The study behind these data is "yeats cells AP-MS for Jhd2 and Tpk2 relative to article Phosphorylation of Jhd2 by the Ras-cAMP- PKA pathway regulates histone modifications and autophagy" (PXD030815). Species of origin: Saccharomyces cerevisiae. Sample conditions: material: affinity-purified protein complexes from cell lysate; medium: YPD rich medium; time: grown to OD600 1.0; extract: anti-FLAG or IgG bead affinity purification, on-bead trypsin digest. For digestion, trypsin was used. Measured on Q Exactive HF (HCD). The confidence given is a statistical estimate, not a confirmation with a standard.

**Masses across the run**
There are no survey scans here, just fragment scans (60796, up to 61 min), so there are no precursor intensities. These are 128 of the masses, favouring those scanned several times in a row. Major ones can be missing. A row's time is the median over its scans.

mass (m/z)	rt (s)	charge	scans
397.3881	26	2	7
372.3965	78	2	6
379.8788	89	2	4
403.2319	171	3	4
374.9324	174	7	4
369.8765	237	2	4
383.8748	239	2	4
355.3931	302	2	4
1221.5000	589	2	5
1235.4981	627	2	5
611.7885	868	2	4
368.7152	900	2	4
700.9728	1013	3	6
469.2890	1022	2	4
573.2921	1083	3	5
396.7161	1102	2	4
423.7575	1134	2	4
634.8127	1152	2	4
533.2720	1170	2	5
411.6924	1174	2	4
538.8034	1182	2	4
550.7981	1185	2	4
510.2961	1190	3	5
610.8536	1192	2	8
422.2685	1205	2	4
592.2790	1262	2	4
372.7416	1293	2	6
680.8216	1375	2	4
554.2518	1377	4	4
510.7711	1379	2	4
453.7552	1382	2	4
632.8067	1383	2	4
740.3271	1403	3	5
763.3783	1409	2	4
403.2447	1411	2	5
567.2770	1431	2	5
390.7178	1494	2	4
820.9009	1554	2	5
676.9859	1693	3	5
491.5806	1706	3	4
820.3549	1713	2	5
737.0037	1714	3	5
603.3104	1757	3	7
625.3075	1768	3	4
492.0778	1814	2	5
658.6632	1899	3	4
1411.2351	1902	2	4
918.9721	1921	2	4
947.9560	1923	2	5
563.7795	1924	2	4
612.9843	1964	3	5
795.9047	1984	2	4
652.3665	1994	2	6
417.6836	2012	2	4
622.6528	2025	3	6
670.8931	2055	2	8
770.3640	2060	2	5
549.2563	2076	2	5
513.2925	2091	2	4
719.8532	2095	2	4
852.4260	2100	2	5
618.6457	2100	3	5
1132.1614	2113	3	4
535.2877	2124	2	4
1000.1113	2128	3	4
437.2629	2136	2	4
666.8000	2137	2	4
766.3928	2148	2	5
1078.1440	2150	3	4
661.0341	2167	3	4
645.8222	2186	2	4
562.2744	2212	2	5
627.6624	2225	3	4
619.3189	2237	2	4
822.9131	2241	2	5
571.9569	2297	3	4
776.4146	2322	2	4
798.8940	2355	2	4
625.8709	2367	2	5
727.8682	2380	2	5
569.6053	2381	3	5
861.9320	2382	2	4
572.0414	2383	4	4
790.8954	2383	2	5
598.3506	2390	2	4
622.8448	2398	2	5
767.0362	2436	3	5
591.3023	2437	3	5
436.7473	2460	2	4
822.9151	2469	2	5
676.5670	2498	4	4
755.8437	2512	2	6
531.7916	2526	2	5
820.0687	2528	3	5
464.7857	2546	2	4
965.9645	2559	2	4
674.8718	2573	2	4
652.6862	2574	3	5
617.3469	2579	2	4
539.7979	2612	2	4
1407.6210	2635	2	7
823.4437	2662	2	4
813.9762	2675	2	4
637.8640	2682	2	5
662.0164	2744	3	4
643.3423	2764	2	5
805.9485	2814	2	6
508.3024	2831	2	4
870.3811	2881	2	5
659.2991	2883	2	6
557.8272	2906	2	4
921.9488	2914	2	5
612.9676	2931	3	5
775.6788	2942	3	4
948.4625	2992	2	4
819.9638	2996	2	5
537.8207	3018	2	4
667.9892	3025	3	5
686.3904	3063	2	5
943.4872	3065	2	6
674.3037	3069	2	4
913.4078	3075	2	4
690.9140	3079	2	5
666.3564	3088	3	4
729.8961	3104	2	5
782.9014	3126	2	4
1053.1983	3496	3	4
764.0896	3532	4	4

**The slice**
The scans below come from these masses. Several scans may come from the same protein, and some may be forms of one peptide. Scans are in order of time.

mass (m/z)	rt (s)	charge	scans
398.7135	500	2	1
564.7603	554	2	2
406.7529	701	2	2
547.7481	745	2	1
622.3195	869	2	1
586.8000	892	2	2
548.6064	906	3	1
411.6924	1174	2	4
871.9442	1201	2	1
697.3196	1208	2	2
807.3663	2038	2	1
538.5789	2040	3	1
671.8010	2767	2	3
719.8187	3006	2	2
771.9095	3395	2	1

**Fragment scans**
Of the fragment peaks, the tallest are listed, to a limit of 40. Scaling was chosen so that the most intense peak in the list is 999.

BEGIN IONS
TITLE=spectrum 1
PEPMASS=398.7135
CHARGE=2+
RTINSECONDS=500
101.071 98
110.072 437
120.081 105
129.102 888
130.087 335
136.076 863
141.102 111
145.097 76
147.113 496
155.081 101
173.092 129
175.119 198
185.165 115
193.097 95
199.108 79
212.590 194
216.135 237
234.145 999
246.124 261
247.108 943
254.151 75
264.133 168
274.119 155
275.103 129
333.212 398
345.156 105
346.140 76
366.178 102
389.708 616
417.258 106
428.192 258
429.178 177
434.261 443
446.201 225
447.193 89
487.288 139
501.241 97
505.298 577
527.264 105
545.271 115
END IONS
ID: QYATVSK - secure
Source protein: Large ribosomal subunit protein eL34A (RPL34A, P87262) (or a close relative)
Ions assigned:
* 101.071 = a(1)
* 129.102 = y(1)-H2O
* 130.087 = y(1)-NH3
* 136.076 = Y immonium
* 145.097 = internal AT-CO
* 147.113 = y(1)
* 155.081 = internal AT-H2O
* 173.092 = internal AT
* 216.135 = y(2)-H2O
* 234.145 = y(2)
* 264.133 = a(2)
* 274.119 = b(2)-H2O
* 275.103 = b(2)-NH3
* 333.212 = y(3)
* 345.156 = b(3)-H2O
* 346.140 = b(3)-NH3
* 389.708 = precursor-H2O^2
* 434.261 = y(4)
* 446.201 = b(4)-H2O
* 487.288 = y(5)-H2O
* 505.298 = y(5)
* 545.271 = b(5)-H2O

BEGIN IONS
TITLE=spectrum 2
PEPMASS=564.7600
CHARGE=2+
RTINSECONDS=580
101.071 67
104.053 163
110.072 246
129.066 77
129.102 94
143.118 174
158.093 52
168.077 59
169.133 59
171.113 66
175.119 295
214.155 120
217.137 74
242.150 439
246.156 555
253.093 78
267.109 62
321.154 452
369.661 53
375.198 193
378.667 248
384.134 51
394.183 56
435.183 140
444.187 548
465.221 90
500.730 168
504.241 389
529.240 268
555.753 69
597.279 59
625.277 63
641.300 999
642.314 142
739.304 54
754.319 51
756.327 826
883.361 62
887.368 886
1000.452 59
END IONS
ID: AGIMDHEEAR - secure
Source protein: Small ribosomal subunit protein uS8A (RPS22A, P0C0W1) (or a close relative)
Ions assigned:
* 101.071 = a(2)
* 104.053 = M immonium
* 110.072 = H immonium
* 129.066 = b(2)
* 143.118 = internal GI-CO
* 158.093 = y(1)-NH3
* 171.113 = internal GI
* 175.119 = y(1)
* 214.155 = a(3)
* 242.150 = b(3)
* 246.156 = y(2)
* 253.093 = internal DH
* 267.109 = internal HE
* 321.154 = y(5)^2
* 369.661 = y(6)-H2O^2
* 375.198 = y(3)
* 378.667 = y(6)^2
* 384.134 = internal MDH
* 435.183 = y(7)-H2O^2
* 444.187 = y(7)^2
* 500.730 = y(8)^2
* 504.241 = y(4)
* 529.240 = y(9)^2
* 555.753 = precursor-H2O^2
* 597.279 = a(6)
* 625.277 = b(6)
* 641.300 = y(5)
* 739.304 = y(6)-NH3
* 754.319 = b(7)
* 756.327 = y(6)
* 883.361 = b(8)
* 887.368 = y(7)
* 1000.452 = y(8)

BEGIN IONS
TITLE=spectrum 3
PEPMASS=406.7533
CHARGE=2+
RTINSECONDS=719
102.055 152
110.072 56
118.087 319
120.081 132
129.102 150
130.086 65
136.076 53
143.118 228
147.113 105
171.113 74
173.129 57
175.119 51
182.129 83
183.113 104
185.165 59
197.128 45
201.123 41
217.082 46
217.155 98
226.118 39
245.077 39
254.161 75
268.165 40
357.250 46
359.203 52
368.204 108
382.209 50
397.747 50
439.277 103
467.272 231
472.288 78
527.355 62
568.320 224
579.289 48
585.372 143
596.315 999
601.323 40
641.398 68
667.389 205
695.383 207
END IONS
ID: QVLIRPS - outside chance; else QVLLRPS - outside chance
Source protein: Small ribosomal subunit protein uS8A (RPS22A, P0C0W1) (or a close relative), if the peptide is right
Ions assigned (top candidate):
* 359.203 = y(3)
* 397.747 = precursor-H2O^2
* 472.288 = y(4)
* 585.372 = y(5)

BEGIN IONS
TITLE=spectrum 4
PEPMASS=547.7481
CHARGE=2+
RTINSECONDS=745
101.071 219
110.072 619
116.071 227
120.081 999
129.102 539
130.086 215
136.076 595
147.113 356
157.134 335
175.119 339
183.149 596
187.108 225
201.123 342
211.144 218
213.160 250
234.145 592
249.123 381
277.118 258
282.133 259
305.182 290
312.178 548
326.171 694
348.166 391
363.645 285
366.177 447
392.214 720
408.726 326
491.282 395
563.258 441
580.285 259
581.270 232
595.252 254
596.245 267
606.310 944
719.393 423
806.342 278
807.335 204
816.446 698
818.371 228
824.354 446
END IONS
ID: FEYIDDHR - outside chance
Source protein: Small ribosomal subunit protein uS8A (RPS22A, P0C0W1) (or a close relative), if the peptide is right
Ions assigned:
* 110.072 = H immonium
* 120.081 = F immonium
* 136.076 = Y immonium
* 175.119 = y(1)
* 249.123 = a(2)
* 277.118 = b(2)
* 312.178 = y(2)
* 818.371 = y(6)

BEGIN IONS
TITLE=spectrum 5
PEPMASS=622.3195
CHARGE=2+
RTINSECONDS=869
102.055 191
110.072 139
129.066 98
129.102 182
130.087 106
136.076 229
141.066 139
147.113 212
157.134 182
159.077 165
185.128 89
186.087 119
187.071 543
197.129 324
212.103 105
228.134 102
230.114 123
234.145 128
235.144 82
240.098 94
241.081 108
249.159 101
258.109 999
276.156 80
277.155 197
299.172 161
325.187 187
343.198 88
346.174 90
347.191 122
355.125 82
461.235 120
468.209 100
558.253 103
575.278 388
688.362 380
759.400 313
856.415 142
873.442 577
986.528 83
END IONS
ID: ADALNAINNAEK - secure
Source protein: Small ribosomal subunit protein uS8A (RPS22A, P0C0W1) (or a close relative)
Ions assigned:
* 102.055 = E immonium
* 129.102 = y(1)-H2O
* 130.087 = y(1)-NH3
* 147.113 = y(1)
* 157.134 = internal AL-CO
* 159.077 = a(2)
* 185.128 = internal AL
* 186.087 = internal NA
* 187.071 = b(2)
* 228.134 = internal LN
* 230.114 = a(3)
* 240.098 = b(3)-H2O
* 258.109 = b(3)
* 276.156 = y(2)
* 299.172 = internal ALN
* 347.191 = y(3)
* 461.235 = y(4)
* 468.209 = b(5)-NH3
* 558.253 = y(5)-NH3
* 575.278 = y(5)
* 688.362 = y(6)
* 759.400 = y(7)
* 856.415 = y(8)-NH3
* 873.442 = y(8)
* 986.528 = y(9)

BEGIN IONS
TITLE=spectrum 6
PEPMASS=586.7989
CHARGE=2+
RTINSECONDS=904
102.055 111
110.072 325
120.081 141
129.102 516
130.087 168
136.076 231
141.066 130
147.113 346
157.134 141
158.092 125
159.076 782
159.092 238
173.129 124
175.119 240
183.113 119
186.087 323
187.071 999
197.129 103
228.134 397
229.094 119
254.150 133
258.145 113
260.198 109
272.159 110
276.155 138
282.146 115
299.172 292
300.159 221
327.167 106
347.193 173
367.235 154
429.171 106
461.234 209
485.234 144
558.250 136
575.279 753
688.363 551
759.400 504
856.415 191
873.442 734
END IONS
Relative to scan 5, the neutral mass is about 71.04 Da lighter. Recurring here: that scan's y(1), y(2), y(3), y(4), y(5), y(6), y(7) and y(8). Moved by the same mass: that scan's b(3) to 187.071 (b(2) here).
ID: DALNAINNAEK - secure
Source protein: Small ribosomal subunit protein uS8A (RPS22A, P0C0W1) (or a close relative)
Ions assigned:
* 102.055 = E immonium
* 129.102 = y(1)-H2O
* 130.087 = y(1)-NH3
* 147.113 = y(1)
* 158.092 = internal NA-CO
* 159.076 = a(2)
* 186.087 = internal NA
* 187.071 = b(2)
* 228.134 = internal LN
* 229.094 = internal NN
* 258.145 = y(2)-H2O
* 272.159 = a(3)
* 276.155 = y(2)
* 282.146 = b(3)-H2O
* 299.172 = internal ALN
* 300.159 = b(3)
* 347.193 = y(3)
* 429.171 = internal NNAE
* 461.234 = y(4)
* 485.234 = b(5)
* 558.250 = y(5)-NH3
* 575.279 = y(5)
* 688.363 = y(6)
* 759.400 = y(7)
* 856.415 = y(8)-NH3
* 873.442 = y(8)

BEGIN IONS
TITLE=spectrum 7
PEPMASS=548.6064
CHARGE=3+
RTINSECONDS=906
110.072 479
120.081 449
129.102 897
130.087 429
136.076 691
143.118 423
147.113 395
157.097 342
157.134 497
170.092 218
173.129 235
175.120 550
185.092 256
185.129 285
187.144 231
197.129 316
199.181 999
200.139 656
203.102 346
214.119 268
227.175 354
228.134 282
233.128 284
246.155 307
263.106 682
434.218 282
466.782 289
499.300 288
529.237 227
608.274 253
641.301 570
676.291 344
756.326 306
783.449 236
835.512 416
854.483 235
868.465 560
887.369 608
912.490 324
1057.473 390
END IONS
Against scan 2, the neutral mass is about 515.29 Da heavier. Shared peaks include that scan's y(1), y(2), y(5), y(6), y(7) and y(9)^2.
ID: ILTTSAGIMDHEEAR - secure
Source protein: Small ribosomal subunit protein uS8A (RPS22A, P0C0W1) (or a close relative)
Ions assigned:
* 110.072 = H immonium
* 175.120 = y(1)
* 199.181 = a(2)
* 227.175 = b(2)
* 246.155 = y(2)
* 529.237 = y(9)^2
* 608.274 = y(11)^2
* 641.301 = y(5)
* 756.326 = y(6)
* 887.369 = y(7)
* 1057.473 = y(9)

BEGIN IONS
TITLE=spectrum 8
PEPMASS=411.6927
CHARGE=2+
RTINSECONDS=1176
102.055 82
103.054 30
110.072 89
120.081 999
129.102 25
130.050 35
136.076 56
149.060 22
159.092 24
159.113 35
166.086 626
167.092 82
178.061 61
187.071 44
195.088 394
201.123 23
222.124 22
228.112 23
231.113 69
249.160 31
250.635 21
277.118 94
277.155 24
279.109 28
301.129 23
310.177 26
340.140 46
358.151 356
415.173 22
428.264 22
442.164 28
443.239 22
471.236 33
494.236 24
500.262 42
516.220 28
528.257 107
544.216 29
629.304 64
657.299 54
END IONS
ID: HGYIGEF - probable
Source protein: Small ribosomal subunit protein uS8A (RPS22A, P0C0W1) (or a close relative)
Ions assigned:
* 102.055 = E immonium
* 110.072 = H immonium
* 120.081 = F immonium
* 136.076 = Y immonium
* 166.086 = y(1)
* 167.092 = a(2)
* 187.071 = internal GE
* 195.088 = b(2)
* 249.160 = internal YI-CO
* 277.118 = y(2)-H2O
* 277.155 = internal YI
* 340.140 = b(3)-H2O
* 358.151 = b(3)
* 443.239 = a(4)
* 471.236 = b(4)
* 500.262 = a(5)
* 528.257 = b(5)
* 629.304 = a(6)
* 657.299 = b(6)

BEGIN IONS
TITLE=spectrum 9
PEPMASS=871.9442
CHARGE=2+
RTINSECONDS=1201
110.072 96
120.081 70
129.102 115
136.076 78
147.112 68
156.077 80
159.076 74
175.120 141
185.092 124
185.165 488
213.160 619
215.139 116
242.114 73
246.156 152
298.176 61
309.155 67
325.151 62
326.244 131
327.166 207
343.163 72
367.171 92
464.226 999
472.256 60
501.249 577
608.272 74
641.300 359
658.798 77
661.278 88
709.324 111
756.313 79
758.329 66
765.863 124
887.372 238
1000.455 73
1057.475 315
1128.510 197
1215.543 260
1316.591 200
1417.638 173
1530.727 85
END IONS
Compared with scan 7, this peptide measures about 99.08 Da heavier. Shared peaks include that scan's y(1), y(2), y(5), y(7), y(9) and y(11)^2. Shifted by that mass: scan 7's b(2) to 326.244 (b(3) here).
ID: VILTTSAGIMDHEEAR - secure
Source protein: Small ribosomal subunit protein uS8A (RPS22A, P0C0W1) (or a close relative)
Ions assigned:
* 110.072 = H immonium
* 159.076 = internal SA
* 175.120 = y(1)
* 185.165 = a(2)
* 213.160 = b(2)
* 215.139 = internal LT
* 246.156 = y(2)
* 326.244 = b(3)
* 608.272 = y(11)^2
* 641.300 = y(5)
* 658.798 = y(12)^2
* 709.324 = y(13)^2
* 765.863 = y(14)^2
* 887.372 = y(7)
* 1000.455 = y(8)
* 1057.475 = y(9)
* 1128.510 = y(10)
* 1215.543 = y(11)
* 1316.591 = y(12)
* 1417.638 = y(13)
* 1530.727 = y(14)

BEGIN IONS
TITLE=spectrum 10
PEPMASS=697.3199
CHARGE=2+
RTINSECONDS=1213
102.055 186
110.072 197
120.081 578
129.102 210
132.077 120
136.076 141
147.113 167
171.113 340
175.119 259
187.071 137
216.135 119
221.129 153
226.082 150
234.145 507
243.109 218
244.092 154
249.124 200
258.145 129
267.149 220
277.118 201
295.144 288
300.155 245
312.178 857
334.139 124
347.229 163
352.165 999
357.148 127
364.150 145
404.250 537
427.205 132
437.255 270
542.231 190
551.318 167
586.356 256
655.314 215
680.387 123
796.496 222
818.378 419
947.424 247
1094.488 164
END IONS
ID: IGEFEYIDDHR - secure
Source protein: Small ribosomal subunit protein uS8A (RPS22A, P0C0W1) (or a close relative)
Ions assigned:
* 102.055 = E immonium
* 110.072 = H immonium
* 120.081 = F immonium
* 136.076 = Y immonium
* 171.113 = b(2)
* 175.119 = y(1)
* 300.155 = b(3)
* 312.178 = y(2)
* 334.139 = internal GEF
* 427.205 = y(3)
* 542.231 = y(4)
* 655.314 = y(5)
* 818.378 = y(6)
* 947.424 = y(7)
* 1094.488 = y(8)

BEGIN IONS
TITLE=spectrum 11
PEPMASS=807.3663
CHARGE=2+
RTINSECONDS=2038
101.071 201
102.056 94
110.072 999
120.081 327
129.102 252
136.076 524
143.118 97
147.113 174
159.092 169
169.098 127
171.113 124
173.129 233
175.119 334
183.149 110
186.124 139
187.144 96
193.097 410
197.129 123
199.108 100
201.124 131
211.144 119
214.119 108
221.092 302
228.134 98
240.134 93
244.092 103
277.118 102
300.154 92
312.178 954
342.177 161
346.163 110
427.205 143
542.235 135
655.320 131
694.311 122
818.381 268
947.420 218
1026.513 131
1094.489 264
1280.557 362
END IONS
Relative to scan 10, this peptide measures about 220.09 Da heavier. The peaks in common include that scan's y(1), y(2), y(3), y(4), y(5), y(6), y(7) and y(8).
ID: GYIGEFEYIDDHR - secure
Source protein: Small ribosomal subunit protein uS8A (RPS22A, P0C0W1) (or a close relative)
Ions assigned:
* 102.056 = E immonium
* 110.072 = H immonium
* 120.081 = F immonium
* 136.076 = Y immonium
* 143.118 = internal IG-CO
* 171.113 = internal IG
* 175.119 = y(1)
* 193.097 = a(2)
* 221.092 = b(2)
* 277.118 = internal EF
* 300.154 = internal IGE
* 312.178 = y(2)
* 427.205 = y(3)
* 542.235 = y(4)
* 655.320 = y(5)
* 818.381 = y(6)
* 947.420 = y(7)
* 1094.489 = y(8)
* 1280.557 = y(10)

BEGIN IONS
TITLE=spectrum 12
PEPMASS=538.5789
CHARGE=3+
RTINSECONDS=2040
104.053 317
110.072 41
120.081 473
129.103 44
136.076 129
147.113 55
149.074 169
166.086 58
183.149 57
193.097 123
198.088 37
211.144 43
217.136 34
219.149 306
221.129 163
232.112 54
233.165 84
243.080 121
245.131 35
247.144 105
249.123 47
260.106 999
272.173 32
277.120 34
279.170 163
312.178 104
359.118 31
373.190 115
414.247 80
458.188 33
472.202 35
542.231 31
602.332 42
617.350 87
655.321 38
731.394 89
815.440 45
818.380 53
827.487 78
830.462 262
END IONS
The same neutral mass as scan 11, at another charge and at about the same time. Shared peaks include that scan's y(2), y(4), y(5) and y(6).
ID: GYIGEFEYIDDHR - favoured
Source protein: Small ribosomal subunit protein uS8A (RPS22A, P0C0W1) (or a close relative), if the peptide is right
Ions assigned:
* 110.072 = H immonium
* 120.081 = F immonium
* 136.076 = Y immonium
* 193.097 = a(2)
* 312.178 = y(2)
* 373.190 = b(4)-H2O
* 542.231 = y(4)
* 655.321 = y(5)
* 818.380 = y(6)

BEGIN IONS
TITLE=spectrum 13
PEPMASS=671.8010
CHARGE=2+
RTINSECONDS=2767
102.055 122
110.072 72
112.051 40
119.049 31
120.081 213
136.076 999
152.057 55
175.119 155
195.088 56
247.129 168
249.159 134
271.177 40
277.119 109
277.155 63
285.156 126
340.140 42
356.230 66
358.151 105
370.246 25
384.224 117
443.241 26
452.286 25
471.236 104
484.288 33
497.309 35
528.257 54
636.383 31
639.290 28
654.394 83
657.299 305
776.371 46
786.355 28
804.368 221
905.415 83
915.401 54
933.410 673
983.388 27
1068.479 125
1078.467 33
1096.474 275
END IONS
Relative to scan 8, this peptide measures about 520.22 Da heavier. Shared peaks include scan 8's b(2), b(3), b(4), b(5) and b(6).
ID: HGYIGEFEYID - secure
Source protein: Small ribosomal subunit protein uS8A (RPS22A, P0C0W1) (or a close relative)
Ions assigned:
* 102.055 = E immonium
* 110.072 = H immonium
* 120.081 = F immonium
* 136.076 = Y immonium
* 195.088 = b(2)
* 247.129 = y(2)
* 249.159 = internal YI-CO
* 277.119 = internal EF
* 277.155 = internal YI
* 340.140 = b(3)-H2O
* 358.151 = b(3)
* 443.241 = a(4)
* 471.236 = b(4)
* 528.257 = b(5)
* 639.290 = b(6)-H2O
* 657.299 = b(6)
* 776.371 = a(7)
* 786.355 = b(7)-H2O
* 804.368 = b(7)
* 905.415 = a(8)
* 915.401 = b(8)-H2O
* 933.410 = b(8)
* 1068.479 = a(9)
* 1078.467 = b(9)-H2O
* 1096.474 = b(9)

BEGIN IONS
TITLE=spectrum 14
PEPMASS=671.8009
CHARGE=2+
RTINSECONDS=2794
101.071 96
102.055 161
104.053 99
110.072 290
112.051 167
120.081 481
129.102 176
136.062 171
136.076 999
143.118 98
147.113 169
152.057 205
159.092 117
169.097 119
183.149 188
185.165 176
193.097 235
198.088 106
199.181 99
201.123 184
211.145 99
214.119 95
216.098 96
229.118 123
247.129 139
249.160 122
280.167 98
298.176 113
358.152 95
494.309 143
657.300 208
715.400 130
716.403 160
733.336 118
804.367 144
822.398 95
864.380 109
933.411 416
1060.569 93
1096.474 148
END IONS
The same precursor as scan 13 and at about the same time. The peaks in common include scan 13's b(3), b(6), b(7), b(8), b(9) and y(2).
ID: HGYIGEFEYID - secure
Source protein: Small ribosomal subunit protein uS8A (RPS22A, P0C0W1) (or a close relative)
Ions assigned:
* 102.055 = E immonium
* 110.072 = H immonium
* 120.081 = F immonium
* 136.076 = Y immonium
* 229.118 = y(2)-H2O
* 247.129 = y(2)
* 358.152 = b(3)
* 657.300 = b(6)
* 804.367 = b(7)
* 933.411 = b(8)
* 1096.474 = b(9)

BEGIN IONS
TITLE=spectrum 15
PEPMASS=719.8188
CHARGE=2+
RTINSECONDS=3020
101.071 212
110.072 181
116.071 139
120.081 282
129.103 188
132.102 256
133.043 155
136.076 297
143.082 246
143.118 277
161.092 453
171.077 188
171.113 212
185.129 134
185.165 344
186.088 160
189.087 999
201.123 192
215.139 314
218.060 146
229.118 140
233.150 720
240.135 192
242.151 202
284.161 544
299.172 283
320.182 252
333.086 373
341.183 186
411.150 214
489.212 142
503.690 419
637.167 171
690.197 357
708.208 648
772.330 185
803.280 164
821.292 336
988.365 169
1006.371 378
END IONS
ID: C(cam)GDC(cam)GSALQGISTL - secure
Source protein: Large ribosomal subunit protein eL34A (RPL34A, P87262) (or a close relative)
Ions assigned:
* 101.071 = Q immonium
* 132.102 = y(1)
* 133.043 = a(1)
* 215.139 = y(2)-H2O
* 218.060 = b(2)
* 233.150 = y(2)
* 299.172 = internal LQG
* 320.182 = y(3)
* 333.086 = b(3)
* 637.167 = b(6)
* 690.197 = b(7)-H2O
* 708.208 = b(7)
* 803.280 = b(8)-H2O
* 821.292 = b(8)
* 988.365 = b(10)-H2O
* 1006.371 = b(10)

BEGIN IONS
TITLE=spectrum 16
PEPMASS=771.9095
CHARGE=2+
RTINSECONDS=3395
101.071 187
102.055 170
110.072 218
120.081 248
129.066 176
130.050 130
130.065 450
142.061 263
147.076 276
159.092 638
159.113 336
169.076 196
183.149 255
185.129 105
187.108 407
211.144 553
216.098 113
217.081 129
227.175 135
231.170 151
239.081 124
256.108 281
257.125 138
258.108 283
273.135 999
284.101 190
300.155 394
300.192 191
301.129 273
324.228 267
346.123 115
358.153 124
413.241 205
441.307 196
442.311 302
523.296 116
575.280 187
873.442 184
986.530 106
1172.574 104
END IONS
Against scan 5, this peptide measures about 299.18 Da heavier. Shared peaks include that scan's y(5), y(8) and y(9).
ID: SVLADALNAINNAEK - probable
Source protein: Small ribosomal subunit protein uS8A (RPS22A, P0C0W1) (or a close relative)
Ions assigned:
* 102.055 = E immonium
* 159.113 = a(2)
* 187.108 = b(2)
* 300.192 = b(3)
* 575.280 = y(5)
* 873.442 = y(8)
* 986.530 = y(9)

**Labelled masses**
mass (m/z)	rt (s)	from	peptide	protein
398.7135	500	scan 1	QYATVSK	RPL34A (or a close relative)
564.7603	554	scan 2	AGIMDHEEAR	RPS22A (or a close relative)
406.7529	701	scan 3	QVLIRPS (only a guess)	RPS22A (or a close relative), if the peptide is right
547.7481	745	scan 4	FEYIDDHR (only a guess)	RPS22A (or a close relative), if the peptide is right
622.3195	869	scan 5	ADALNAINNAEK	RPS22A (or a close relative)
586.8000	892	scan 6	DALNAINNAEK	RPS22A (or a close relative)
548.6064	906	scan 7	ILTTSAGIMDHEEAR	RPS22A (or a close relative)
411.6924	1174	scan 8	HGYIGEF	RPS22A (or a close relative)
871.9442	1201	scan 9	VILTTSAGIMDHEEAR	RPS22A (or a close relative)
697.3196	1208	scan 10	IGEFEYIDDHR	RPS22A (or a close relative)
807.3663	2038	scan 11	GYIGEFEYIDDHR	RPS22A (or a close relative)
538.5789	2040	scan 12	GYIGEFEYIDDHR (uncertain)	RPS22A (or a close relative), if the peptide is right
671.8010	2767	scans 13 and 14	HGYIGEFEYID	RPS22A (or a close relative)
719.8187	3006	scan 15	C(cam)GDC(cam)GSALQGISTL	RPL34A (or a close relative)
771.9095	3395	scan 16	SVLADALNAINNAEK	RPS22A (or a close relative)

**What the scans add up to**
- Scans 1 and 15: 2 peptides of Large ribosomal subunit protein eL34A (RPL34A, P87262). These scans cover residues 44-57 and 61-67 of its 121 residues. Each could also come from a close relative.
- Scans 2, 5, 6, 7, 8, 9, 10, 11, 13, 14 and 16: 10 peptides of Small ribosomal subunit protein uS8A (RPS22A, P0C0W1). These scans cover residues 5-19, 44-57 and 102-117 of its 130 residues. Each could also come from a close relative. Scans 3, 4 and 12 may belong here too.